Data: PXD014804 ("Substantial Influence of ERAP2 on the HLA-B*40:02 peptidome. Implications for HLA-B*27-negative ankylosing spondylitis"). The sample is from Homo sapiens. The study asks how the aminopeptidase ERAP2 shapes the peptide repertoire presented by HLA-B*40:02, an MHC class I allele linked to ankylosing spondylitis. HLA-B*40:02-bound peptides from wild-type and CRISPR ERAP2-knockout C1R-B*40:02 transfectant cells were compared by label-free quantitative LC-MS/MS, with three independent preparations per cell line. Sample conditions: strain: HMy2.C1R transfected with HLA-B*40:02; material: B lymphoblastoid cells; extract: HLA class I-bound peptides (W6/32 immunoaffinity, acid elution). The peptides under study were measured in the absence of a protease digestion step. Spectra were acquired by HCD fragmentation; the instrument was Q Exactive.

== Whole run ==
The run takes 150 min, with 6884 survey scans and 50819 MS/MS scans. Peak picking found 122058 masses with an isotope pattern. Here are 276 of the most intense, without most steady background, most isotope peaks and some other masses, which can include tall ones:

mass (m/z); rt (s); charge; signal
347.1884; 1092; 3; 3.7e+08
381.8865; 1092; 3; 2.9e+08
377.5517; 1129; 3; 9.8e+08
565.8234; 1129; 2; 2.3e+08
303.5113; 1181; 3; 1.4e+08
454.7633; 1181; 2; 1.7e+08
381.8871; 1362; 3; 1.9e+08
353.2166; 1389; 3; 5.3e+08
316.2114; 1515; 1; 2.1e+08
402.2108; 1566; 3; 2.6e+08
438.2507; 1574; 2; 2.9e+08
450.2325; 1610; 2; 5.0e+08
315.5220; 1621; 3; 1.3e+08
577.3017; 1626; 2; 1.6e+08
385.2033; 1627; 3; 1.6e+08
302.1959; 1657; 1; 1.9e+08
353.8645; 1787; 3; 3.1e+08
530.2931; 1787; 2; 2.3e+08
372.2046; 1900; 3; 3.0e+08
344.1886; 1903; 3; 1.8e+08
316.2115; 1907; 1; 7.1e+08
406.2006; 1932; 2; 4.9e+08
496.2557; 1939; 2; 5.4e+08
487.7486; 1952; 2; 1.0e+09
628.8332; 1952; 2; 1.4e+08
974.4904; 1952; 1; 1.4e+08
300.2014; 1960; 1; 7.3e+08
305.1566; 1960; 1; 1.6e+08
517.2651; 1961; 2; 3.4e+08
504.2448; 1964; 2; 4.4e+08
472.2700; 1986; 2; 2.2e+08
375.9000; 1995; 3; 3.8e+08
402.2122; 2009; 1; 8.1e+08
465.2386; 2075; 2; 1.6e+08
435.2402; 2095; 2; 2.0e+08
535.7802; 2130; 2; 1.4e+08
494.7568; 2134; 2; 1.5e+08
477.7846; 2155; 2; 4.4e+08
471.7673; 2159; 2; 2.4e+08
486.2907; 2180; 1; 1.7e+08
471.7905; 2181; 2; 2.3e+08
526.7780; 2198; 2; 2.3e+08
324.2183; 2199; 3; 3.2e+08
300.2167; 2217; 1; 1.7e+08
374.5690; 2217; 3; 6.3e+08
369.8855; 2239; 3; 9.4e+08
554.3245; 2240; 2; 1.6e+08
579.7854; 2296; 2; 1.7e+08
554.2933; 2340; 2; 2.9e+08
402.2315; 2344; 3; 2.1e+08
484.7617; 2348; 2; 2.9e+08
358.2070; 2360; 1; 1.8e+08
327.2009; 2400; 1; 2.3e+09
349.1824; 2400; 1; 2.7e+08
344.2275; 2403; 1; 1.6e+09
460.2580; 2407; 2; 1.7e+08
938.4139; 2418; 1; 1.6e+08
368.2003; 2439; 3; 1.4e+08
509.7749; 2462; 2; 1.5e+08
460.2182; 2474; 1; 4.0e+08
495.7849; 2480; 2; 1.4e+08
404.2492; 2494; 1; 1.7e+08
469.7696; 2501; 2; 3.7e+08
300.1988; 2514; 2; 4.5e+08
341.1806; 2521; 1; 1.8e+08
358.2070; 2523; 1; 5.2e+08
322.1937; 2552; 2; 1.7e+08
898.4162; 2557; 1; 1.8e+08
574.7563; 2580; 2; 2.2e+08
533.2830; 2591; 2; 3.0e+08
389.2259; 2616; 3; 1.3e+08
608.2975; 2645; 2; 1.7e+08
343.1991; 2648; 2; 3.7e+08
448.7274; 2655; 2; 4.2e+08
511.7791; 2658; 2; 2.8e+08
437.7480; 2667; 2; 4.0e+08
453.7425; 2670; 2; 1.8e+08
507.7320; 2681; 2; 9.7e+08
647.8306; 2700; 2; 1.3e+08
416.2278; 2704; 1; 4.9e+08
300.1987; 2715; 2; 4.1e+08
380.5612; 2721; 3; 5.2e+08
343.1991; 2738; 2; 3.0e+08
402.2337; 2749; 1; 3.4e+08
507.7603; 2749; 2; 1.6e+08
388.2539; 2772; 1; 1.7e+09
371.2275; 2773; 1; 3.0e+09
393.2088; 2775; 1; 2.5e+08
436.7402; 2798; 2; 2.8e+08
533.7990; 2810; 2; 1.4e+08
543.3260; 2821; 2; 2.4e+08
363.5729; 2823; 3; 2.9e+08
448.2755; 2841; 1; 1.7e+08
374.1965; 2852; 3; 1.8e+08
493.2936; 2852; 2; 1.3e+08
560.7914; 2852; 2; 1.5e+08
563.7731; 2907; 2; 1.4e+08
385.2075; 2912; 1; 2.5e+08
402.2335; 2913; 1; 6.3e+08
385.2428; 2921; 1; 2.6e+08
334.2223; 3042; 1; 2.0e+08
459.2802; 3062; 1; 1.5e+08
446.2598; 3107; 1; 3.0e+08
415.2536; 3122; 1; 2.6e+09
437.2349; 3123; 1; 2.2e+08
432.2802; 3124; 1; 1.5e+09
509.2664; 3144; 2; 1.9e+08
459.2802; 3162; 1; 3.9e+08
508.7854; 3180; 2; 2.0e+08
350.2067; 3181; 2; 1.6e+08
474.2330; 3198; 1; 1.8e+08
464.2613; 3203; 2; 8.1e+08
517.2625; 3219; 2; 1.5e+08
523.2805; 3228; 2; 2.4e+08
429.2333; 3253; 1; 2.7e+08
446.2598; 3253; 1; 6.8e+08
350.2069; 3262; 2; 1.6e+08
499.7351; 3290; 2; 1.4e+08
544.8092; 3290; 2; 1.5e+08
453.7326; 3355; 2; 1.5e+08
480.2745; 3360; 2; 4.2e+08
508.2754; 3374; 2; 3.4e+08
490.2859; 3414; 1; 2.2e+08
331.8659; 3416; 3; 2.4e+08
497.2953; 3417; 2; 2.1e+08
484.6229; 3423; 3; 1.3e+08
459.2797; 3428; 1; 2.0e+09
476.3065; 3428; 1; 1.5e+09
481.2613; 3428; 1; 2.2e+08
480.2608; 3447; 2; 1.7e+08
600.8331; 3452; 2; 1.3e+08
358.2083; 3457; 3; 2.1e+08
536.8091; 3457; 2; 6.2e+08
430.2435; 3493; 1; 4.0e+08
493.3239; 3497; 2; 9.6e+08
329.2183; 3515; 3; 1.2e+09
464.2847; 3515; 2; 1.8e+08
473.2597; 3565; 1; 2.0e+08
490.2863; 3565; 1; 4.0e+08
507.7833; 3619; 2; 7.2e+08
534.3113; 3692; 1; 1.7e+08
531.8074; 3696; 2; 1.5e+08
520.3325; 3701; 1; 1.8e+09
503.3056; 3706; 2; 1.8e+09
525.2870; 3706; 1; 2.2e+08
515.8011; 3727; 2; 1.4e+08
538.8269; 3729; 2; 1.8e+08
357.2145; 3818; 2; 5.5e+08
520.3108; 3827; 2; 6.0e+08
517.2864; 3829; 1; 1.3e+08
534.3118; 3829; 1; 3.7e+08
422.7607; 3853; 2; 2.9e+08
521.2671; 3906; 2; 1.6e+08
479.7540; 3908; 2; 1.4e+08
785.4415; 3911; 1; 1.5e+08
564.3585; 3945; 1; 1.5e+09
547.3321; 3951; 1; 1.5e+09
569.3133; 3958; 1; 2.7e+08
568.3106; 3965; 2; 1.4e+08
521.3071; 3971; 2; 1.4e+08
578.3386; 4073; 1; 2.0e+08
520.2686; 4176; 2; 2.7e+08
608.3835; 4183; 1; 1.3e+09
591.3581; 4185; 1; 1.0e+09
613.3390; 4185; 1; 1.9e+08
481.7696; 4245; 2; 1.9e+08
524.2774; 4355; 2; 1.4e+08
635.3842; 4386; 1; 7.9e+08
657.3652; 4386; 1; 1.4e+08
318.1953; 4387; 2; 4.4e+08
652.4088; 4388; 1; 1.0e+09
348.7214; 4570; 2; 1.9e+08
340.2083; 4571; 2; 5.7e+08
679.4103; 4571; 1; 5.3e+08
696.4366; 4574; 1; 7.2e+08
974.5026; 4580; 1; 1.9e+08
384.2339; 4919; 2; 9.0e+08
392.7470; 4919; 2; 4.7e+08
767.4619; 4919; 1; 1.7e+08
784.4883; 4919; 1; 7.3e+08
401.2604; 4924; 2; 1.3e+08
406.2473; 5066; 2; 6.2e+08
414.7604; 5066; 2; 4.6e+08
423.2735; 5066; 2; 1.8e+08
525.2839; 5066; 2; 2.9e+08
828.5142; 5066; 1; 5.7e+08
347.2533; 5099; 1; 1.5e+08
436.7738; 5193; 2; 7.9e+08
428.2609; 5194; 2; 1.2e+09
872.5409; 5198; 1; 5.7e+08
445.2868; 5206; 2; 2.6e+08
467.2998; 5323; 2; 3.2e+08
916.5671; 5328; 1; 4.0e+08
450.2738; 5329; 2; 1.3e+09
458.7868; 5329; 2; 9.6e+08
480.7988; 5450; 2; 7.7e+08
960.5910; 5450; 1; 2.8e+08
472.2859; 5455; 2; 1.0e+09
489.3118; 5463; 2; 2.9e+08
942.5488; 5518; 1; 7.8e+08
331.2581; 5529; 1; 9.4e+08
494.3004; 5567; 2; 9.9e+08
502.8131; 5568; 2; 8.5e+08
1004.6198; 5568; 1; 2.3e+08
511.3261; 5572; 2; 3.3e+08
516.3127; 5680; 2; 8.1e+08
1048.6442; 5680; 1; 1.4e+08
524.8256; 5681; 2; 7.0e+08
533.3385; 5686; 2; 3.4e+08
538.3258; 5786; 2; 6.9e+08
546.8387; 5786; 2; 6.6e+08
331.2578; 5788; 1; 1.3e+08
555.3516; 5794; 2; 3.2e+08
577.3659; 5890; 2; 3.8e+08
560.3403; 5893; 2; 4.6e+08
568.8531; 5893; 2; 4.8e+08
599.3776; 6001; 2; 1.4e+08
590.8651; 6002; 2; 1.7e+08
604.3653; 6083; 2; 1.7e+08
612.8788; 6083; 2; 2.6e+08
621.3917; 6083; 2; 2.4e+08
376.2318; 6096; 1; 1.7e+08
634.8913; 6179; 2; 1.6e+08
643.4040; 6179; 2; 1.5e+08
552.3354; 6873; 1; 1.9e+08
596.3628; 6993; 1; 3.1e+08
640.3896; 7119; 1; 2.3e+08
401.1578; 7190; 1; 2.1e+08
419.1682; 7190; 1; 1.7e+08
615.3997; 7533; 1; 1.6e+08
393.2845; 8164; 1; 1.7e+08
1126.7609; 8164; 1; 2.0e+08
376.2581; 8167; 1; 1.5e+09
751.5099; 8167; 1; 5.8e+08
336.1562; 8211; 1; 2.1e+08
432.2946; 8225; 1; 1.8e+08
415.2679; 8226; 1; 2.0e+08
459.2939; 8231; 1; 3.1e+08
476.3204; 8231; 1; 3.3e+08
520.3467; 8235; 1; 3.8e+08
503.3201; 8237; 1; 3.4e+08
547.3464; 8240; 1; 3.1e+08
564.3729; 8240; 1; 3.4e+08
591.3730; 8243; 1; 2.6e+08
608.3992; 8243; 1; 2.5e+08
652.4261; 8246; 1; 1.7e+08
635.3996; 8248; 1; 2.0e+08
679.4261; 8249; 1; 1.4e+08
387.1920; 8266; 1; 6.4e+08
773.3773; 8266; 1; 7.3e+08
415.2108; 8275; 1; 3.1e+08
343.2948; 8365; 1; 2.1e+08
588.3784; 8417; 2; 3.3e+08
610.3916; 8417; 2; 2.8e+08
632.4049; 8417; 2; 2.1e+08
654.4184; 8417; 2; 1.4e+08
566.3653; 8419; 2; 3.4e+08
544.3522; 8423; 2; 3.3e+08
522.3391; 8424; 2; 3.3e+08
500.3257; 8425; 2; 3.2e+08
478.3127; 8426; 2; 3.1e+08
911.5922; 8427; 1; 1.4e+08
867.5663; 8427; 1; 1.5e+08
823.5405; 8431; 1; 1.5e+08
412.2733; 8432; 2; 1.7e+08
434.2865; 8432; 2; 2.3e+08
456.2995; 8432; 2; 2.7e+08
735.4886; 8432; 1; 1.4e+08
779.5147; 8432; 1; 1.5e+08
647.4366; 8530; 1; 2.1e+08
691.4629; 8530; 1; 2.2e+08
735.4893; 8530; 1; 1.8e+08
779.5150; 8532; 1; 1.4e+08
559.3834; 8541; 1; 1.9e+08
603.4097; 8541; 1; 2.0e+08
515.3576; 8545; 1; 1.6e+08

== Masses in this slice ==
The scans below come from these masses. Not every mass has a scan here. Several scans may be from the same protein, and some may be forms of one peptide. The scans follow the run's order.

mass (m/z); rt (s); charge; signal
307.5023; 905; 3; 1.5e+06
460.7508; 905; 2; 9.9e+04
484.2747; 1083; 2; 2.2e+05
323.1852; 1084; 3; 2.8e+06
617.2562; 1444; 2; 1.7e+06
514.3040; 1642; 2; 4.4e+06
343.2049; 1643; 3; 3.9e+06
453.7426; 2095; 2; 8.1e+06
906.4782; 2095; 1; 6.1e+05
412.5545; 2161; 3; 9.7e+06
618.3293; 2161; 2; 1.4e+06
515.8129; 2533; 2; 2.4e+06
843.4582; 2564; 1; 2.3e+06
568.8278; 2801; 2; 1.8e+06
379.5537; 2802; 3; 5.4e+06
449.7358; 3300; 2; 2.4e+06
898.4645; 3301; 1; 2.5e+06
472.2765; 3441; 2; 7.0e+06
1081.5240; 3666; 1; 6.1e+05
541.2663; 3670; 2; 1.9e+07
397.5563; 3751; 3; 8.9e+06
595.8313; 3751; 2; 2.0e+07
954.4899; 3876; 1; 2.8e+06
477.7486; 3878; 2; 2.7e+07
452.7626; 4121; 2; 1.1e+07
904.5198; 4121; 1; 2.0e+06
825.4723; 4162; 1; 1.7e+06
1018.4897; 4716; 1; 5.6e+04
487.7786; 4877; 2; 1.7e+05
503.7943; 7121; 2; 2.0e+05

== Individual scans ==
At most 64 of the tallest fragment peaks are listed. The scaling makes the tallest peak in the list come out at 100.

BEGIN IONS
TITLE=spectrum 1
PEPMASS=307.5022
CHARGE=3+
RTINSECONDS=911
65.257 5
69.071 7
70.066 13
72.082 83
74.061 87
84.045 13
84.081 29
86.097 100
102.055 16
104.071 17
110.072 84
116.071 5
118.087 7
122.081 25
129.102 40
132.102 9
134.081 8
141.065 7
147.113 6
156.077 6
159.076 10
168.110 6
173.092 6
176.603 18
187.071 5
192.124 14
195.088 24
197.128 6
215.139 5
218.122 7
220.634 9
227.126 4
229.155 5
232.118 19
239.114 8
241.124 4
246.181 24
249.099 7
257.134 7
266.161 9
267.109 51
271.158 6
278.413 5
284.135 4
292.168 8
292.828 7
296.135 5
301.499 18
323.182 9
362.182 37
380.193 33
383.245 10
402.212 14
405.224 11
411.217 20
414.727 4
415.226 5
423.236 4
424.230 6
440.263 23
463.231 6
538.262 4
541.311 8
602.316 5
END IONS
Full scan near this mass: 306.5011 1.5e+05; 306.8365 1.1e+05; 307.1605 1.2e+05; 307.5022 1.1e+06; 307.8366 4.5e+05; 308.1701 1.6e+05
Suggested sequence: HELTGHKV (almost certain, 99%)
What each peak is: 72.082 [immonium V], 74.061 [immonium T], 84.045 [immonium E-18], 84.081 [immonium K-17], 86.097 [immonium L/I], 102.055 [immonium E], 110.072 [immonium H], 118.087 [y1], 141.065 [int TG-18], 159.076 [int TG], 192.124 [y3(2+)], 195.088 [int GH], 197.128 [int LT-18], 215.139 [int LT], 220.634 [y4(2+)], 229.155 [y2-17], 232.118 [b4-18(2+)], 239.114 [a2], 241.124 [b4(2+)], 246.181 [y2], 249.099 [b2-18], 266.161 [int HK], 267.109 [b2], 271.158 [y5(2+)], 296.135 [int TGH], 301.499 [parent-18(3+)], 323.182 [int GHK], 362.182 [b3-18], 380.193 [b3], 402.212 [b7(2+)], 423.236 [y4-17], 424.230 [int TGHK], 440.263 [y4], 463.231 [b4-18], 538.262 [b5], 541.311 [y5]

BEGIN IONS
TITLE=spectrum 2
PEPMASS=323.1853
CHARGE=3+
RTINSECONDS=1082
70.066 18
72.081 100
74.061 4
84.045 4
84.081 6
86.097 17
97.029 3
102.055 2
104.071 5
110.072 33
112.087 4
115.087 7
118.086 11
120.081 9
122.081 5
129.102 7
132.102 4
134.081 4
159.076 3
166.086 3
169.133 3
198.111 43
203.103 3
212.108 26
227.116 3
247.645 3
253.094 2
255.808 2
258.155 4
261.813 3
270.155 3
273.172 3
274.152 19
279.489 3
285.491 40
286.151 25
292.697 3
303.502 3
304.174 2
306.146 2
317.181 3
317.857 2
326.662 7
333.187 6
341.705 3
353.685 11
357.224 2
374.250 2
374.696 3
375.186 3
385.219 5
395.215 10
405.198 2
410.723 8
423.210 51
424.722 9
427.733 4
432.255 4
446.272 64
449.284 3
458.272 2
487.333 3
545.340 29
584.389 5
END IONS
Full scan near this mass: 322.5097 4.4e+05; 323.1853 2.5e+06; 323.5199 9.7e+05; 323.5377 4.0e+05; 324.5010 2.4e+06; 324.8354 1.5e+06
Suggested sequence: REHVSRAL (almost certain, 99%)
What each peak is: 72.081 [immonium V], 84.045 [immonium E-18], 86.097 [immonium L/I], 102.055 [immonium E], 110.072 [immonium H], 112.087 [immonium R-17], 132.102 [y1], 203.103 [b3-18(2+)], 212.108 [b3(2+)], 258.155 [a2], 273.172 [y5(2+)], 286.151 [b2], 317.181 [parent-18(3+)], 333.187 [y6-17(2+)], 341.705 [y6(2+)], 374.696 [b6-17(2+)], 395.215 [a3], 405.198 [b3-18], 423.210 [b3], 446.272 [y4], 545.340 [y5]

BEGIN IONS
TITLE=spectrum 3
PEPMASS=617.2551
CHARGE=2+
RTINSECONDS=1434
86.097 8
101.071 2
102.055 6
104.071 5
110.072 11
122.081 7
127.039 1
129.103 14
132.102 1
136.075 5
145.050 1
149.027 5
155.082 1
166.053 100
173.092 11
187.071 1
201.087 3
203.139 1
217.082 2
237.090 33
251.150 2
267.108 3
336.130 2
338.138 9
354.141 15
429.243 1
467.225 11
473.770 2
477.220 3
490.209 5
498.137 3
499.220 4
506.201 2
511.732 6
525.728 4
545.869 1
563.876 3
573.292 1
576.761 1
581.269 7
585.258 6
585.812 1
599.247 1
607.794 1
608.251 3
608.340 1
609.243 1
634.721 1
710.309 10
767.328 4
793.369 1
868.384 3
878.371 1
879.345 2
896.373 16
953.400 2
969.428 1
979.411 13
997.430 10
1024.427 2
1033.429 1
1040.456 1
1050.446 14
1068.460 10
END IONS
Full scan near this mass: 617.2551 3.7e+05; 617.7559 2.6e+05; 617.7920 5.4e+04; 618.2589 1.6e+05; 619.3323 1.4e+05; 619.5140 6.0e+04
Suggested sequence: SEHINEGETAM[Oxidation] (almost certain, 99%)
What each peak is: 86.097 [immonium L/I], 102.055 [immonium E], 110.072 [immonium H], 166.053 [y1], 173.092 [y2-64], 187.071 [int EG], 217.082 [b2], 237.090 [y2], 251.150 [int HI], 267.108 [int EH], 336.130 [b3-18], 338.138 [y3], 354.141 [b3], 467.225 [b4], 490.209 [b9-18(2+)], 499.220 [b9(2+)], 525.728 [b10-18(2+)], 581.269 [b5], 585.258 [parent-64(2+)], 608.251 [parent-18(2+)], 710.309 [b6], 767.328 [b7], 868.384 [a8], 878.371 [b8-18], 879.345 [b8-17], 896.373 [b8], 969.428 [a9], 979.411 [b9-18], 997.430 [b9], 1050.446 [b10-18], 1068.460 [b10]

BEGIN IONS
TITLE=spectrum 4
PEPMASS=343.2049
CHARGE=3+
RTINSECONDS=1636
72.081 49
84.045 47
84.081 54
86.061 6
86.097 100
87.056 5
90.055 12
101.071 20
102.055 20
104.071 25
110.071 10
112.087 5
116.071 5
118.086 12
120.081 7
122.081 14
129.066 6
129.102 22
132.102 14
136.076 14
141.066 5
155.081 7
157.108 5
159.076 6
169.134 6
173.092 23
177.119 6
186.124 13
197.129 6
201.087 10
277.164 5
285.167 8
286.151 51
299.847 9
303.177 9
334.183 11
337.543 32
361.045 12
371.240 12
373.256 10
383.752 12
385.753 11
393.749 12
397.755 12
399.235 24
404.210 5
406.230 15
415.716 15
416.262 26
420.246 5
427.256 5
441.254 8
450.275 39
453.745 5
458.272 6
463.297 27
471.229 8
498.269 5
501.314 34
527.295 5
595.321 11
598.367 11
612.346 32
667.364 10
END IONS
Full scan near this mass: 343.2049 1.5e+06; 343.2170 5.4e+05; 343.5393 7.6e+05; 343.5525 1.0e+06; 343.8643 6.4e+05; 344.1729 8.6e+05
Suggested sequence: REIQQRVV (almost certain, 99%)
What each peak is: 72.081 [immonium V], 84.045 [immonium E-18], 86.097 [immonium L/I], 101.071 [immonium Q], 102.055 [immonium E], 112.087 [immonium R-17], 118.086 [y1], 286.151 [b2], 371.240 [a3], 373.256 [y3], 399.235 [b3], 406.230 [b6(2+)], 501.314 [y4], 527.295 [b4], 612.346 [y5-17]

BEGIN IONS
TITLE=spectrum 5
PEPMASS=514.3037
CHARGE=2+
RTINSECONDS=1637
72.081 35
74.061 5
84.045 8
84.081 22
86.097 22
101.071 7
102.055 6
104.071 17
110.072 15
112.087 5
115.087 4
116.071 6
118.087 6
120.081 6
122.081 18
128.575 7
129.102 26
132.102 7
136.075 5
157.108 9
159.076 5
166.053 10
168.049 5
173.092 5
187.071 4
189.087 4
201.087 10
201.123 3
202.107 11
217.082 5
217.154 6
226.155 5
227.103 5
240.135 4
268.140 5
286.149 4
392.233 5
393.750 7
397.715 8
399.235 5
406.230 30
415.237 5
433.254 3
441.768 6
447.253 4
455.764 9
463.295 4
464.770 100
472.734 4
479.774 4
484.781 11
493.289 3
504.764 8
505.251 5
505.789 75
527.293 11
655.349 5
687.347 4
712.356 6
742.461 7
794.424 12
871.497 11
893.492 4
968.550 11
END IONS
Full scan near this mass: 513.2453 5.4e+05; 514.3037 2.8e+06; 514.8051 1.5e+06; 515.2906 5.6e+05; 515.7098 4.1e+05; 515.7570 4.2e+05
The same neutral mass as scan 4, in a different charge state and at about the same time. Shared peaks include scan 4's b2, b3, b4, b6(2+) and y1.
Suggested sequence: REIQQRVV (almost certain, 99%)
What each peak is: 72.081 [immonium V], 84.045 [immonium E-18], 86.097 [immonium L/I], 101.071 [immonium Q], 102.055 [immonium E], 112.087 [immonium R-17], 118.087 [y1], 217.154 [y2], 268.140 [b2-18], 286.149 [b2], 397.715 [b6-17(2+)], 399.235 [b3], 406.230 [b6(2+)], 447.253 [b7-17(2+)], 455.764 [b7(2+)], 505.789 [parent-17(2+)], 527.293 [b4], 655.349 [b5], 742.461 [y6], 794.424 [b6-17], 871.497 [y7], 893.492 [b7-17]

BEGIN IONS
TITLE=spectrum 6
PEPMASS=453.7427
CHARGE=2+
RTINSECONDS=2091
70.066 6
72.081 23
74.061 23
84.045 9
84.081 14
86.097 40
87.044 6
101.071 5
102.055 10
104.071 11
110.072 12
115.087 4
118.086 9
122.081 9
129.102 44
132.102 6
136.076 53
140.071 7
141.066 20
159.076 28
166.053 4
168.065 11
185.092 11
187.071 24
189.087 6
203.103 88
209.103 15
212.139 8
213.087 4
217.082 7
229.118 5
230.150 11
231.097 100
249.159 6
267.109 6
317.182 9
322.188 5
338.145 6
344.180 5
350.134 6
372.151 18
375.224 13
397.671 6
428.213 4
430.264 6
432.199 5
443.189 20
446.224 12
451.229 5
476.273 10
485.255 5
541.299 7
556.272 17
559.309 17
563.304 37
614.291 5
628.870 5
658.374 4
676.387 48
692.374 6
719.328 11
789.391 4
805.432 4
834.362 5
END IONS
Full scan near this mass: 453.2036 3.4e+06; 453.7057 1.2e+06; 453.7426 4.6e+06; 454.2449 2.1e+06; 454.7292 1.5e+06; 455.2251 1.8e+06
Suggested sequence: TEISTKEV (almost certain, 99%)
What each peak is: 72.081 [immonium V], 74.061 [a1], 84.045 [immonium E-18], 84.081 [immonium K-17], 86.097 [immonium L/I], 102.055 [immonium E], 118.086 [y1], 189.087 [int ST], 203.103 [a2], 212.139 [int TK-18], 213.087 [b2-18], 229.118 [y2-18], 230.150 [int TK], 231.097 [b2], 317.182 [int STK], 344.180 [b3], 375.224 [y3], 430.264 [int ISTK], 446.224 [int STKE], 476.273 [y4], 563.304 [y5], 658.374 [y6-18], 676.387 [y6], 789.391 [b7], 805.432 [y7]

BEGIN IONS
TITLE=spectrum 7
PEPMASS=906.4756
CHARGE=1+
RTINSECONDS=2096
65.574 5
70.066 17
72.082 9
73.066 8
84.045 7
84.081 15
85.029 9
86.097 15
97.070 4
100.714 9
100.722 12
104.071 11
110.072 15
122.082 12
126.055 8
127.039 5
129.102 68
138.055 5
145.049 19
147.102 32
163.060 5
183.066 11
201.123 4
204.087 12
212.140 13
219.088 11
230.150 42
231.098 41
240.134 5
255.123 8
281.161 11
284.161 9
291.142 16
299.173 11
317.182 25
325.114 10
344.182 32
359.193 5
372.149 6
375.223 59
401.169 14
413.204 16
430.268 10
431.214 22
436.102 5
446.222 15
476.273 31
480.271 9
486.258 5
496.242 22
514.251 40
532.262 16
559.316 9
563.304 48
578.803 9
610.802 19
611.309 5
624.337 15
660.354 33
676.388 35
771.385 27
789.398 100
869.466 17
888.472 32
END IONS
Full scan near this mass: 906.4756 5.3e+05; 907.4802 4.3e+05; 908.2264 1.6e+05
Same neutral mass as scan 6, in a different charge state and at about the same time. Recurring here: that scan's b2, b3, b7, y3, y4, y5 and y6.
Suggested sequence: TEISTKEV (almost certain, 99%)
What each peak is: 72.082 [immonium V], 84.045 [immonium E-18], 84.081 [immonium K-17], 86.097 [immonium L/I], 201.123 [int IS], 212.140 [int TK-18], 230.150 [int TK], 231.098 [b2], 299.173 [int STK-18], 317.182 [int STK], 344.182 [b3], 359.193 [int TKE], 375.223 [y3], 413.204 [b4-18], 430.268 [int ISTK], 431.214 [b4], 446.222 [int STKE], 476.273 [y4], 514.251 [b5-18], 532.262 [b5], 563.304 [y5], 660.354 [b6], 676.388 [y6], 771.385 [b7-18], 789.398 [b7], 888.472 [parent-18]

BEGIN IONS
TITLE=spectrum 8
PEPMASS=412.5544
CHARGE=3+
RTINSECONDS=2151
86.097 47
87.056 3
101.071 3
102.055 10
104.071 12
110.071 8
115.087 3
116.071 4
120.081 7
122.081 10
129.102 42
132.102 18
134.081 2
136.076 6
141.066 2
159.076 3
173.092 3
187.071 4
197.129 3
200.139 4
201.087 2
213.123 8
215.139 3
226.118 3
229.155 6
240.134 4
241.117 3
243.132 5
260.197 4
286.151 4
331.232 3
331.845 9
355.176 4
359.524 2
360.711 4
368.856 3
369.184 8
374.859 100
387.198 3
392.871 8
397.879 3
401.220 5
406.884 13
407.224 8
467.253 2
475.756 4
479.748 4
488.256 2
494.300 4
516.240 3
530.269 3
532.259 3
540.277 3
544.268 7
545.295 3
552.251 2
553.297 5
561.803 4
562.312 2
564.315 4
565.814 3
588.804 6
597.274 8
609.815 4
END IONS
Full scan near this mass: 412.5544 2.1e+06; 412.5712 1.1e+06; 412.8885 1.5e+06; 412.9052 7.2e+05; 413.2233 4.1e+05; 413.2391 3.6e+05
Suggested sequence: RETERFREL (almost certain, 99%)
What each peak is: 86.097 [immonium L/I], 102.055 [immonium E], 120.081 [immonium F], 132.102 [y1], 243.132 [y2-18], 286.151 [b2], 360.711 [y5(2+)], 369.184 [b3-18], 387.198 [b3], 475.756 [y7(2+)], 479.748 [b7-17(2+)], 488.256 [b7(2+)], 516.240 [b4], 540.277 [y8(2+)], 544.268 [b8-17(2+)], 564.315 [y4]

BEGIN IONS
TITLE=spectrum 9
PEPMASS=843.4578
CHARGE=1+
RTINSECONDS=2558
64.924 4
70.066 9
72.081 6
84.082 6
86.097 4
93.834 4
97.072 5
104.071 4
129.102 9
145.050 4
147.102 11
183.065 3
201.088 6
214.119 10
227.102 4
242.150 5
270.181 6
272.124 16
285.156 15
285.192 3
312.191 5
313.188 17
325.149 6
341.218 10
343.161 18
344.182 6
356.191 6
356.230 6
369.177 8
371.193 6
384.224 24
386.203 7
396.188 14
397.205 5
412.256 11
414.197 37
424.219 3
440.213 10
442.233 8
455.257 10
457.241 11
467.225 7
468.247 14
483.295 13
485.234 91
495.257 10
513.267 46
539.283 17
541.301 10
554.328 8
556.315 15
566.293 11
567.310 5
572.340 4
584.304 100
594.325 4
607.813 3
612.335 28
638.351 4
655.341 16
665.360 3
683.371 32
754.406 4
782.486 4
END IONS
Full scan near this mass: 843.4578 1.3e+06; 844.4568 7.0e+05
Suggested sequence: AEAAAAVVAA (about even, 60%); EAAAAVVAAA (less likely, 35%)
The fragments do not clearly separate these candidates.
What each peak is, assuming the first: 72.081 [immonium V], 201.088 [b2], 214.119 [int AAA], 242.150 [y3-18], 270.181 [int AVV], 272.124 [b3], 285.156 [int AAAA], 313.188 [int AAAV], 341.218 [y4-18], 343.161 [b4], 386.203 [a5], 396.188 [b5-18], 414.197 [b5], 457.241 [a6], 467.225 [b6-18], 485.234 [b6], 566.293 [b7-18], 572.340 [y7], 584.304 [b7], 665.360 [b8-18], 683.371 [b8], 754.406 [b9]

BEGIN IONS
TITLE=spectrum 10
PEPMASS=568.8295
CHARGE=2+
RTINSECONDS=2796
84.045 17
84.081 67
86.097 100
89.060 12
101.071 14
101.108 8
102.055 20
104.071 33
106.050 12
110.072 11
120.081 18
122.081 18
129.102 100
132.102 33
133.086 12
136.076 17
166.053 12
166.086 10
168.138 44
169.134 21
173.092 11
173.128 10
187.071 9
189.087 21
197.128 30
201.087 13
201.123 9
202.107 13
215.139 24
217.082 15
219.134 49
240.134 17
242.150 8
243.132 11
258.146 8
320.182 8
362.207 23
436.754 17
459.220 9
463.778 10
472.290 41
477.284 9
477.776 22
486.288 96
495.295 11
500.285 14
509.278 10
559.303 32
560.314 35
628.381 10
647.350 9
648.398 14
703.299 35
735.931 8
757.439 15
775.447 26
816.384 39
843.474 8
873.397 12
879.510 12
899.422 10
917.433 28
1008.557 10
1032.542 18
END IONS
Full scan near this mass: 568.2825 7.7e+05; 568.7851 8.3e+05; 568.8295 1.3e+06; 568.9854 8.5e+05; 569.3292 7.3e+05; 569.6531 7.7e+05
Suggested sequence: KENKKFPVF (almost certain, 99%)
What each peak is: 84.045 [immonium E-18], 84.081 [immonium K-17], 101.108 [a1], 102.055 [immonium E], 120.081 [immonium F], 166.086 [y1], 240.134 [b2-18], 258.146 [b2], 362.207 [y3], 436.754 [b7(2+)], 472.290 [a4], 477.284 [b8-18(2+)], 477.776 [b8-17(2+)], 486.288 [b8(2+)], 500.285 [b4], 509.278 [y4], 560.314 [parent-17(2+)], 628.381 [b5], 757.439 [b6-18], 775.447 [b6], 879.510 [y7], 1008.557 [y8]

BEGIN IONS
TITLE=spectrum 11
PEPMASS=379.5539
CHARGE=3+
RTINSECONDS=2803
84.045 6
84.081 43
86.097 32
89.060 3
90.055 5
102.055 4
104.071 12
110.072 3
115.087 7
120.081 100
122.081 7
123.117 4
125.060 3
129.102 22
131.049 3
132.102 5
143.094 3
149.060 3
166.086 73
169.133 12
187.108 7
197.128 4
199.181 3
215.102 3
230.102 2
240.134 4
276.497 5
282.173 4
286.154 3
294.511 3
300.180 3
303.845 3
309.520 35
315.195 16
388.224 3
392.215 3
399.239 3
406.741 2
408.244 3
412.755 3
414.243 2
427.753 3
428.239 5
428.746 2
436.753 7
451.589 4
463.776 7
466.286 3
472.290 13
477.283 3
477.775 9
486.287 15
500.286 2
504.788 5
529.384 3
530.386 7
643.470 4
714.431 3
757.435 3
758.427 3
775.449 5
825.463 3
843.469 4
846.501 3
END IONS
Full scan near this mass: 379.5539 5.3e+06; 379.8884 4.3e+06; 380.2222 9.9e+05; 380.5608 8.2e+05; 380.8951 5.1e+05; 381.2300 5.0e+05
The same neutral mass as scan 10, in a different charge state and at about the same time. Shared peaks include scan 10's b4, b6, b7(2+), b8(2+) and y1.
Suggested sequence: KENKKFPVF (almost certain, 99%)
What each peak is: 84.045 [immonium E-18], 84.081 [immonium K-17], 102.055 [immonium E], 120.081 [immonium F], 166.086 [y1], 169.133 [int PV-28], 197.128 [int PV], 240.134 [b2-18], 388.224 [b6(2+)], 427.753 [b7-18(2+)], 428.239 [b7-17(2+)], 436.753 [b7(2+)], 472.290 [a4], 477.283 [b8-18(2+)], 477.775 [b8-17(2+)], 486.287 [b8(2+)], 500.286 [b4], 504.788 [y8(2+)], 757.435 [b6-18], 758.427 [b6-17], 775.449 [b6]

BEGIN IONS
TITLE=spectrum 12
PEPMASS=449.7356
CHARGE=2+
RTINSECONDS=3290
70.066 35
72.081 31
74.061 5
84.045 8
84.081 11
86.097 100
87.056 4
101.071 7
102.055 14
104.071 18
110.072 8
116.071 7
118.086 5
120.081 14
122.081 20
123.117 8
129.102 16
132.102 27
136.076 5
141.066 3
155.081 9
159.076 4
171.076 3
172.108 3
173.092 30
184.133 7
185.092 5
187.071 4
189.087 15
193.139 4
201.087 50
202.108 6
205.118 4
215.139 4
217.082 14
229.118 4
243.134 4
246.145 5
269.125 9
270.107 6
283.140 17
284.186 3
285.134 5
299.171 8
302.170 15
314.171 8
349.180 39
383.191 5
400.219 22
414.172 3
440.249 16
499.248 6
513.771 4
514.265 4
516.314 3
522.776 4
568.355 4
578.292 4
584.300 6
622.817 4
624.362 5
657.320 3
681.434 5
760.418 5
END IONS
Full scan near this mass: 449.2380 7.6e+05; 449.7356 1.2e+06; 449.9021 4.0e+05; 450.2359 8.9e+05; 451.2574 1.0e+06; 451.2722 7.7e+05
Suggested sequence: AELGQPGNL (almost certain, 98%)
What each peak is: 70.066 [immonium P], 84.045 [immonium E-18], 86.097 [immonium L/I], 87.056 [immonium N], 101.071 [immonium Q], 102.055 [immonium E], 132.102 [y1], 155.081 [int PG], 173.092 [a2], 201.087 [b2], 215.139 [int EL-28], 229.118 [y2-17], 243.134 [int EL], 246.145 [y2], 269.125 [int PGN], 283.140 [int GQP], 299.171 [int LGQ], 314.171 [b3], 383.191 [y4-17], 400.219 [y4], 499.248 [b5], 578.292 [b6-18]

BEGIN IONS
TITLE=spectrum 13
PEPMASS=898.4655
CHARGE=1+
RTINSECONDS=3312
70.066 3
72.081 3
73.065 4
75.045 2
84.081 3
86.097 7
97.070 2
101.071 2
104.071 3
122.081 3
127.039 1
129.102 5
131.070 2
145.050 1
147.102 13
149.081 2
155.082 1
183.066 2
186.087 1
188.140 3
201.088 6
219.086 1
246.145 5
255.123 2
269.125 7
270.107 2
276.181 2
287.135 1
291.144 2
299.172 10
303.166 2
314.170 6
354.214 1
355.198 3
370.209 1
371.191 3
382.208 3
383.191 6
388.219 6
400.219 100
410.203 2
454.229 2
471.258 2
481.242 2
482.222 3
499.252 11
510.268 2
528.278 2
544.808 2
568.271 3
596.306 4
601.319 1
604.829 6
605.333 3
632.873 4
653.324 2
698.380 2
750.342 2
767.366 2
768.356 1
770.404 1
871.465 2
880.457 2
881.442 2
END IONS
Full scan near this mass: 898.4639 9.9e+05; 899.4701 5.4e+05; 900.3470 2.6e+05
Same neutral mass as scan 12, in a different charge state and at about the same time. Shared peaks include that scan's b2, b3, b5, y2 and y4.
Suggested sequence: AELGQPGNL (almost certain, 99%)
What each peak is: 70.066 [immonium P], 86.097 [immonium L/I], 101.071 [immonium Q], 155.082 [int PG], 186.087 [int GQ], 201.088 [b2], 246.145 [y2], 269.125 [int PGN], 299.172 [int LGQ], 303.166 [y3], 314.170 [b3], 371.191 [b4], 382.208 [y4-18], 383.191 [y4-17], 400.219 [y4], 471.258 [a5], 481.242 [b5-18], 482.222 [b5-17], 499.252 [b5], 528.278 [y5], 568.271 [y6-17], 596.306 [b6], 653.324 [b7], 698.380 [y7], 750.342 [b8-17], 767.366 [b8], 880.457 [parent-18], 881.442 [parent-17]

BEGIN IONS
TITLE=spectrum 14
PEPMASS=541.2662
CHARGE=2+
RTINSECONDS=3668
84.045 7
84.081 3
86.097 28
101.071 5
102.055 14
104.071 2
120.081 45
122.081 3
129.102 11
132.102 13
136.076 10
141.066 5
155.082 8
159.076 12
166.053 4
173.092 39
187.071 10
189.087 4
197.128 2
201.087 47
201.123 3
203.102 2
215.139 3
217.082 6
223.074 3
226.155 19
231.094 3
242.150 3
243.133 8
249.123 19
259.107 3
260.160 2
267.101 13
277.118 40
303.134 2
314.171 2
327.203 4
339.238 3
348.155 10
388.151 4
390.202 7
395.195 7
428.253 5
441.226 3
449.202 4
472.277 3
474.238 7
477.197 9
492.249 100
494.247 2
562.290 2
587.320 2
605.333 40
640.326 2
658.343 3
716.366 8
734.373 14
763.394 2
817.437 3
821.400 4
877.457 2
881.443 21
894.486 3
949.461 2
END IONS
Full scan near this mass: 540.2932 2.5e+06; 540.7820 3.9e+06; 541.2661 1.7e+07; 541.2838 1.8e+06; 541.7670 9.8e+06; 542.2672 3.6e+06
Suggested sequence: AEFELPKTM[Oxidation] (almost certain, 99%)
What each peak is: 84.045 [immonium E-18], 84.081 [immonium K-17], 86.097 [immonium L/I], 102.055 [immonium E], 120.081 [immonium F], 166.053 [y1], 173.092 [a2], 201.087 [b2], 203.102 [y2-64], 215.139 [int EL-28], 226.155 [int PK], 243.133 [int EL], 249.123 [int EF-28], 259.107 [int EF-18], 267.101 [y2], 277.118 [int EF], 327.203 [int PKT], 339.238 [int LPK], 348.155 [b3], 390.202 [int FEL], 395.195 [y3], 428.253 [y4-64], 441.226 [y7(2+)], 449.202 [a4], 474.238 [y4-18], 477.197 [b4], 492.249 [y4], 587.320 [y5-18], 605.333 [y5], 716.366 [y6-18], 734.373 [y6], 881.443 [y7]

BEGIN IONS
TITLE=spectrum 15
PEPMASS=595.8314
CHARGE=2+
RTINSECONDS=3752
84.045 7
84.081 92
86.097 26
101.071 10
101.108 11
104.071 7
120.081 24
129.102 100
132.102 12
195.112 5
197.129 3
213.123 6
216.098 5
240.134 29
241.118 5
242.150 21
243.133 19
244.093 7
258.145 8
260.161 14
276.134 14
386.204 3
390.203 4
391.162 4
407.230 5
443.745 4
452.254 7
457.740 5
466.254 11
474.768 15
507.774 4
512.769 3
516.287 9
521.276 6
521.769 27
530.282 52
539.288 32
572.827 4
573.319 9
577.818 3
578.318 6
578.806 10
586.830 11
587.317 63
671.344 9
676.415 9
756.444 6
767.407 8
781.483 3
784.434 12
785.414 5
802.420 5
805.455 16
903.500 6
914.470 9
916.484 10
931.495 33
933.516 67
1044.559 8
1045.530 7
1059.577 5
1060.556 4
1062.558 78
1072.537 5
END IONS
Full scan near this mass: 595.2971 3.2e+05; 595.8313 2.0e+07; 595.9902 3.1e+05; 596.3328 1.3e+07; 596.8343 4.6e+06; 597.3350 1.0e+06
Suggested sequence: KEQERIFQL (almost certain, 99%)
What each peak is: 84.045 [immonium E-18], 84.081 [immonium K-17], 86.097 [immonium L/I], 101.071 [immonium Q], 101.108 [a1], 120.081 [immonium F], 132.102 [y1], 240.134 [b2-18], 241.118 [b2-17], 242.150 [y2-18], 243.133 [y2-17], 258.145 [b2], 260.161 [y2], 276.134 [int FQ], 386.204 [b3], 390.203 [y3-17], 407.230 [y3], 457.740 [b7-17(2+)], 466.254 [b7(2+)], 521.276 [b8-18(2+)], 521.769 [b8-17(2+)], 530.282 [b8(2+)], 586.830 [parent-18(2+)], 587.317 [parent-17(2+)], 671.344 [b5], 676.415 [y5], 767.407 [b6-17], 784.434 [b6], 805.455 [y6], 903.500 [a7], 914.470 [b7-17], 916.484 [y7-17], 931.495 [b7], 933.516 [y7], 1045.530 [y8-17], 1062.558 [y8]

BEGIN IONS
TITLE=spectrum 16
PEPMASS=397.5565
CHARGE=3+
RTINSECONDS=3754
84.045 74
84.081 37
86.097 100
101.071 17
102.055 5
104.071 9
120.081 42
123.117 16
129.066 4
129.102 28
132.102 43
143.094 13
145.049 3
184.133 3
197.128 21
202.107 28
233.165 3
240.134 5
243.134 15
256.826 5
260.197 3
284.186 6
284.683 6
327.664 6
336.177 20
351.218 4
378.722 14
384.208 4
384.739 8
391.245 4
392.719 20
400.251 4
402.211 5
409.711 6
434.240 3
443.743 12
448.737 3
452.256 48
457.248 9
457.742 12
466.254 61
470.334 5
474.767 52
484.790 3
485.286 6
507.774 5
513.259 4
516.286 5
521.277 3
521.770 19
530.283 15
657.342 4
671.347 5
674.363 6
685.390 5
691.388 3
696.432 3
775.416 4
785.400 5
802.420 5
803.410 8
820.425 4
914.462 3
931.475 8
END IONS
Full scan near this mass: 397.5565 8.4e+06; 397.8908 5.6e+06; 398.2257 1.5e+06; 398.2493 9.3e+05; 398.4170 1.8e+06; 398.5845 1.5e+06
Same neutral mass as scan 15, at another charge and at about the same time. Recurring here: that scan's b5, b7(2+), b8(2+) and y1.
Suggested sequence: KEQERIFQL (almost certain, 98%)
What each peak is: 84.045 [immonium E-18], 84.081 [immonium K-17], 86.097 [immonium L/I], 101.071 [immonium Q], 102.055 [immonium E], 120.081 [immonium F], 132.102 [y1], 240.134 [b2-18], 243.134 [y2-17], 327.664 [b5-17(2+)], 336.177 [b5(2+)], 384.208 [b6-17(2+)], 392.719 [b6(2+)], 457.248 [b7-18(2+)], 457.742 [b7-17(2+)], 466.254 [b7(2+)], 521.277 [b8-18(2+)], 521.770 [b8-17(2+)], 530.283 [b8(2+)], 671.347 [b5]

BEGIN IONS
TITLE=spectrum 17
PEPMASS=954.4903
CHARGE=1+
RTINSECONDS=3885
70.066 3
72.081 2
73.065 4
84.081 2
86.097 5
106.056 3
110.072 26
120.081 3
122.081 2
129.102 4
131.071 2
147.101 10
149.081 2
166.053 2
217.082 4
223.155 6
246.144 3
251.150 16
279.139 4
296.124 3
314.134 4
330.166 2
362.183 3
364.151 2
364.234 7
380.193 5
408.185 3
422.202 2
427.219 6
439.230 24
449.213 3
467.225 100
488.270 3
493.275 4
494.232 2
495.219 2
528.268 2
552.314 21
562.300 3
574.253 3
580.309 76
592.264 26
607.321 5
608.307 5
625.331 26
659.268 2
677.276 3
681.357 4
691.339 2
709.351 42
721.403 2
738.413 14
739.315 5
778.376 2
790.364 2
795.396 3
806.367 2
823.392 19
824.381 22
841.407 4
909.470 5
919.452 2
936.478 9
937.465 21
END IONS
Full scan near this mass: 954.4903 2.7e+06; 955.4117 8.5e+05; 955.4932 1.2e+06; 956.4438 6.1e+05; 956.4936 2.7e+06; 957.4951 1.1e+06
Suggested sequence: SELHIENL (almost certain, 99%)
What each peak is: 86.097 [immonium L/I], 110.072 [immonium H], 217.082 [b2], 223.155 [int LH-28], 246.144 [y2], 251.150 [int LH], 330.166 [b3], 362.183 [int ELH-18], 364.234 [int LHI], 380.193 [int ELH], 439.230 [a4], 449.213 [b4-18], 467.225 [b4], 488.270 [y4], 493.275 [int ELHI], 494.232 [int HIEN], 552.314 [a5], 562.300 [b5-18], 580.309 [b5], 607.321 [y5-18], 608.307 [y5-17], 625.331 [y5], 681.357 [a6], 691.339 [b6-18], 709.351 [b6], 738.413 [y6], 795.396 [a7], 806.367 [b7-17], 823.392 [b7], 936.478 [parent-18], 937.465 [parent-17]

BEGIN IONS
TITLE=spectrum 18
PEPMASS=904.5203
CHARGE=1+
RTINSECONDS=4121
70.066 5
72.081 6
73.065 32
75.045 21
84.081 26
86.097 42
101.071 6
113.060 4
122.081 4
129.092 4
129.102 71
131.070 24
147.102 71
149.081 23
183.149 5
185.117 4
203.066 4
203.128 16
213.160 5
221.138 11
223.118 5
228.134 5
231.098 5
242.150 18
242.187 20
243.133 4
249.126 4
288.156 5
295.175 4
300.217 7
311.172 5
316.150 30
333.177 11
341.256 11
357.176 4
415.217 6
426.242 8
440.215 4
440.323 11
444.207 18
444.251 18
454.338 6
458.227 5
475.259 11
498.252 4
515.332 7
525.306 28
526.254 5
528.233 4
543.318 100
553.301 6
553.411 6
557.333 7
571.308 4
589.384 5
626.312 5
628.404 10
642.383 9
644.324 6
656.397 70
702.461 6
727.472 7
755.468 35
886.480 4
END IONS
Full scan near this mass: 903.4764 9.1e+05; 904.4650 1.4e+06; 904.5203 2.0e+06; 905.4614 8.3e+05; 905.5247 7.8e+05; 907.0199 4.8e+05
Suggested sequence: SDLKVIVM (almost certain, 99%)
What each peak is: 72.081 [immonium V], 84.081 [immonium K-17], 86.097 [immonium L/I], 203.066 [b2], 249.126 [y2], 288.156 [a3], 316.150 [b3], 341.256 [int LKV], 426.242 [b4-18], 440.323 [int KVIV], 444.251 [b4], 454.338 [int LKVI], 525.306 [b5-18], 543.318 [b5], 589.384 [y5], 628.404 [a6], 656.397 [b6], 702.461 [y6], 727.472 [a7], 755.468 [b7]
Looks chimeric with: GELGTLTNV, charge 1, m/z 903.48; its peaks: 333.177 [y3], 357.176 [b4], 458.227 [b5], 571.308 [b6]

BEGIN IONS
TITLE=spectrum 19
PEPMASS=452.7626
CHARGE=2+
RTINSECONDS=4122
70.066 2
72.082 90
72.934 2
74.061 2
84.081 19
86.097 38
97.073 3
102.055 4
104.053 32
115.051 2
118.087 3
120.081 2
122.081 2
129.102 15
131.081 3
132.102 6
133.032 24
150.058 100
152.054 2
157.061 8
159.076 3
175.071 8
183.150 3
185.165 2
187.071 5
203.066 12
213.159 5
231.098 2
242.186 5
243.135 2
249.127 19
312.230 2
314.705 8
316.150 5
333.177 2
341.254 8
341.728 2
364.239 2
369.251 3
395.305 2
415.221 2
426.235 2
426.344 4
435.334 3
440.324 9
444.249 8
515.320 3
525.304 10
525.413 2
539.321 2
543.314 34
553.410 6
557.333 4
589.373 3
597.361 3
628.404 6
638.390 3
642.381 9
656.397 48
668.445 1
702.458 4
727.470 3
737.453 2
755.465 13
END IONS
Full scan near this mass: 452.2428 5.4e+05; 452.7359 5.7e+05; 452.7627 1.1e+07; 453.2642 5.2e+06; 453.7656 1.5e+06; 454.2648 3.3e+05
Same neutral mass as scan 18, in a different charge state and at about the same time. Recurring here: that scan's b3, b4, b5, b6, b7, y2, y5 and y6.
Suggested sequence: SDLKVIVM (almost certain, 99%)
What each peak is: 72.082 [immonium V], 84.081 [immonium K-17], 86.097 [immonium L/I], 104.053 [immonium M], 150.058 [y1], 175.071 [a2], 185.165 [int VI-28], 203.066 [b2], 213.159 [int VI], 242.186 [int LK], 249.127 [y2], 312.230 [int VIV], 316.150 [b3], 341.254 [int LKV], 426.235 [b4-18], 440.324 [int KVIV], 444.249 [b4], 515.320 [a5], 525.304 [b5-18], 543.314 [b5], 589.373 [y5], 628.404 [a6], 638.390 [b6-18], 656.397 [b6], 702.458 [y6], 727.470 [a7], 737.453 [b7-18], 755.465 [b7]

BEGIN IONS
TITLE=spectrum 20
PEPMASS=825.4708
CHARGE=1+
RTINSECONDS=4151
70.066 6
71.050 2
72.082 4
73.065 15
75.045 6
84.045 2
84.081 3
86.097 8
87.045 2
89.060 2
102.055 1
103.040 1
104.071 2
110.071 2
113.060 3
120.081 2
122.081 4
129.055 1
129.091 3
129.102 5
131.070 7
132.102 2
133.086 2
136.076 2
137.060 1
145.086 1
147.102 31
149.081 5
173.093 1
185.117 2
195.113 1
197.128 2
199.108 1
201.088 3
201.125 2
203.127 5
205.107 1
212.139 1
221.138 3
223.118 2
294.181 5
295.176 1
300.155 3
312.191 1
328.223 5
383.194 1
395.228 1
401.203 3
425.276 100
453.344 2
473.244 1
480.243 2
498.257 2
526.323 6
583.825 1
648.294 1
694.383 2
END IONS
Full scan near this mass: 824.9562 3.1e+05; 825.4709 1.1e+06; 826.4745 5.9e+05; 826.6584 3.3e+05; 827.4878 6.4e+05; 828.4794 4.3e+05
Suggested sequence: AEVTPPVL (almost certain, 99%)
What each peak is: 70.066 [immonium P], 72.082 [immonium V], 84.045 [immonium E-18], 86.097 [immonium L/I], 102.055 [immonium E], 132.102 [y1], 173.093 [a2], 195.113 [int PP], 197.128 [int PV], 199.108 [int TP], 201.088 [b2], 201.125 [int VT], 294.181 [int PPV], 300.155 [b3], 328.223 [y3], 383.194 [b4-18], 395.228 [int VTPP], 401.203 [b4], 425.276 [y4], 480.243 [b5-18], 498.257 [b5], 526.323 [y5], 694.383 [b7]

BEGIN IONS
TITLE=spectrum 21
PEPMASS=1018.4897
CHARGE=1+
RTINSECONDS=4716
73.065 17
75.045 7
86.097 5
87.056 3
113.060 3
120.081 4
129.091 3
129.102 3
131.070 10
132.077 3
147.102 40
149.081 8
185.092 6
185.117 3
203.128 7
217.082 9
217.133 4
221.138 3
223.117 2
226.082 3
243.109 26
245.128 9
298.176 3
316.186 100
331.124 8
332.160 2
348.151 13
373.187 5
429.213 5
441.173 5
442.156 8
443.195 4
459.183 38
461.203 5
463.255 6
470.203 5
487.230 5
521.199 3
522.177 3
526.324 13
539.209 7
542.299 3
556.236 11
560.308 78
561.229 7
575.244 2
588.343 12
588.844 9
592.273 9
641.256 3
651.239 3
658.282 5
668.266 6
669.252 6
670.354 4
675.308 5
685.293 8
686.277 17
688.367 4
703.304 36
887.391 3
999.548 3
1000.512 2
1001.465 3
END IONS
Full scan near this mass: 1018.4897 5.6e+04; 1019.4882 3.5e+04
Suggested sequence: SENQPFPSL (almost certain, 99%)
What each peak is: 86.097 [immonium L/I], 87.056 [immonium N], 120.081 [immonium F], 185.092 [int PS], 217.082 [b2], 217.133 [int PF-28], 243.109 [int NQ], 245.128 [int PF], 298.176 [y3-18], 316.186 [y3], 331.124 [b3], 332.160 [int FPS], 373.187 [int QPF], 429.213 [int PFPS], 441.173 [b4-18], 442.156 [b4-17], 459.183 [b4], 463.255 [y4], 487.230 [int NQPF], 539.209 [b5-17], 542.299 [y5-18], 556.236 [b5], 560.308 [y5], 670.354 [y6-18], 675.308 [a6], 685.293 [b6-18], 686.277 [b6-17], 688.367 [y6], 703.304 [b6], 887.391 [b8], 1001.465 [parent-17]

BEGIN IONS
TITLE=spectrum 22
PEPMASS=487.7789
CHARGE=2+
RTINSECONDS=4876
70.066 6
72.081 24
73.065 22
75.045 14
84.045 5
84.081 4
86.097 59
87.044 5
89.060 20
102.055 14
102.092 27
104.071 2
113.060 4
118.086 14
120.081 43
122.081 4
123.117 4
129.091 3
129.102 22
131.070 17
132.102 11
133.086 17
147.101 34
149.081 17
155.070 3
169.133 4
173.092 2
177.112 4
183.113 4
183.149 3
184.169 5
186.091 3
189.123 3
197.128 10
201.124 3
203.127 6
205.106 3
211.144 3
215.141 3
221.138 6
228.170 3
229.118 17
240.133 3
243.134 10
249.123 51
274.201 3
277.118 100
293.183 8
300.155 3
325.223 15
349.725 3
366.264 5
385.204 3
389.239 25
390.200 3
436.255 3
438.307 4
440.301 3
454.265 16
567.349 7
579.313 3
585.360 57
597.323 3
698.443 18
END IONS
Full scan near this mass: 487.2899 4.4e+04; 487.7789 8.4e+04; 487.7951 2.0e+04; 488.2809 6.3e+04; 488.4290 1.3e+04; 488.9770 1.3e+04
Suggested sequence: FEIPVKEL (highly likely, 90%)
What each peak is: 70.066 [immonium P], 72.081 [immonium V], 84.045 [immonium E-18], 84.081 [immonium K-17], 86.097 [immonium L/I], 102.055 [immonium E], 120.081 [immonium F], 132.102 [y1], 169.133 [int PV-28], 183.149 [int IP-28], 197.128 [int PV], 211.144 [int IP], 228.170 [int VK], 243.134 [y2-18], 249.123 [a2], 277.118 [b2], 293.183 [y5(2+)], 325.223 [int PVK], 349.725 [y6(2+)], 389.239 [y3], 390.200 [b3], 438.307 [int IPVK], 454.265 [int PVKE], 567.349 [y5-18], 585.360 [y5], 698.443 [y6]

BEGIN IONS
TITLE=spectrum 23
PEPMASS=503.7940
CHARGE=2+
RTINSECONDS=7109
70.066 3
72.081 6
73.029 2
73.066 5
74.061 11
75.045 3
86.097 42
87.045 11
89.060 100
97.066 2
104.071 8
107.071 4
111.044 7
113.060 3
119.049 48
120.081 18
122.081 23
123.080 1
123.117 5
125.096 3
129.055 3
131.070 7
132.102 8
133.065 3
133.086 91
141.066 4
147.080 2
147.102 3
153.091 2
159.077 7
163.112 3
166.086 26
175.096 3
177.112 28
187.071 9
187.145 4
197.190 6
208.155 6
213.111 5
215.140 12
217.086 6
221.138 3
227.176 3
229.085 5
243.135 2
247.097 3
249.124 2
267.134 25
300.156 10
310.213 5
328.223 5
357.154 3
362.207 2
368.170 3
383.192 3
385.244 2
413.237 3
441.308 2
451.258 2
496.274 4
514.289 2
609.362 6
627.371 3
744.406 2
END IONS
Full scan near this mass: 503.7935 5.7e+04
Suggested sequence: GELLTLITF (almost certain, 99%)
What each peak is: 74.061 [immonium T], 86.097 [immonium L/I], 120.081 [immonium F], 159.077 [a2], 166.086 [y1], 187.071 [b2], 249.124 [y2-18], 267.134 [y2], 300.156 [b3], 310.213 [int LLT-18], 328.223 [int LLT], 362.207 [y3-18], 385.244 [a4], 413.237 [b4], 441.308 [int LLTL], 496.274 [b5-18], 514.289 [b5], 609.362 [b6-18], 627.371 [b6]

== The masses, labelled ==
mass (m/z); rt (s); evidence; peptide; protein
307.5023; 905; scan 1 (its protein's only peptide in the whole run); HELTGHKV; PRKAA1 (rests on one peptide)
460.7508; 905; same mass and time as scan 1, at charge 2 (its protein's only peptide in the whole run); HELTGHKV; PRKAA1 (rests on one peptide)
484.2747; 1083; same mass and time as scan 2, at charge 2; REHVSRAL; TRIB1
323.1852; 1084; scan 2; REHVSRAL; TRIB1
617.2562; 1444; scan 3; SEHINEGETAM[Oxidation]; BSG
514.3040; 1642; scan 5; REIQQRVV; TMEM161A
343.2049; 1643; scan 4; REIQQRVV; TMEM161A
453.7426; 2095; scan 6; TEISTKEV; EPB41L2
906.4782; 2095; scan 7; TEISTKEV; EPB41L2
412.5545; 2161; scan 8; RETERFREL; SEC16A
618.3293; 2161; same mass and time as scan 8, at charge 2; RETERFREL; SEC16A
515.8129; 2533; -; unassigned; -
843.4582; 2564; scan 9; AEAAAAVVAA (uncertain); PRPF40A, if the peptide is right
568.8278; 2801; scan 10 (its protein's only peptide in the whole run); KENKKFPVF; CSTB (rests on one peptide)
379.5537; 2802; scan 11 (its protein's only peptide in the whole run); KENKKFPVF; CSTB (rests on one peptide)
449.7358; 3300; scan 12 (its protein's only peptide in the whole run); AELGQPGNL; MT-CO1 (rests on one peptide)
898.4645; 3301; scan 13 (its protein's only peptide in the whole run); AELGQPGNL; MT-CO1 (rests on one peptide)
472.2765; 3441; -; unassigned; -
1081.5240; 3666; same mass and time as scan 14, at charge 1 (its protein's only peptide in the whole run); AEFELPKTM[Oxidation]; IGBP1 (rests on one peptide)
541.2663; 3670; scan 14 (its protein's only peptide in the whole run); AEFELPKTM[Oxidation]; IGBP1 (rests on one peptide)
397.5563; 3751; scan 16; KEQERIFQL; FGFR1OP2
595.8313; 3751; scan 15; KEQERIFQL; FGFR1OP2
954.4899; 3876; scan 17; SELHIENL; BSG
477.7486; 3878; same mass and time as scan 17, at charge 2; SELHIENL; BSG
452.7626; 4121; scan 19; SDLKVIVM; DHX15
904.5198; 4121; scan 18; SDLKVIVM; DHX15
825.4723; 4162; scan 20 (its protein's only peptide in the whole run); AEVTPPVL; MIDEAS (rests on one peptide)
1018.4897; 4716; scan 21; SENQPFPSL; GPCPD1
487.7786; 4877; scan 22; FEIPVKEL; GPCPD1
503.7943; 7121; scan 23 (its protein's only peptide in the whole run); GELLTLITF; CPLANE1 (rests on one peptide)

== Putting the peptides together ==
- Scans 3 and 17: 2 peptides of Basigin (BSG, P35613). These scans cover residues 229-239 and 283-290 of its 385 residues.
- Scans 21 and 22: 2 peptides of Glycerophosphocholine phosphodiesterase GPCPD1 (GPCPD1, Q9NPB8). These scans cover residues 393-400 and 433-441 of its 672 residues.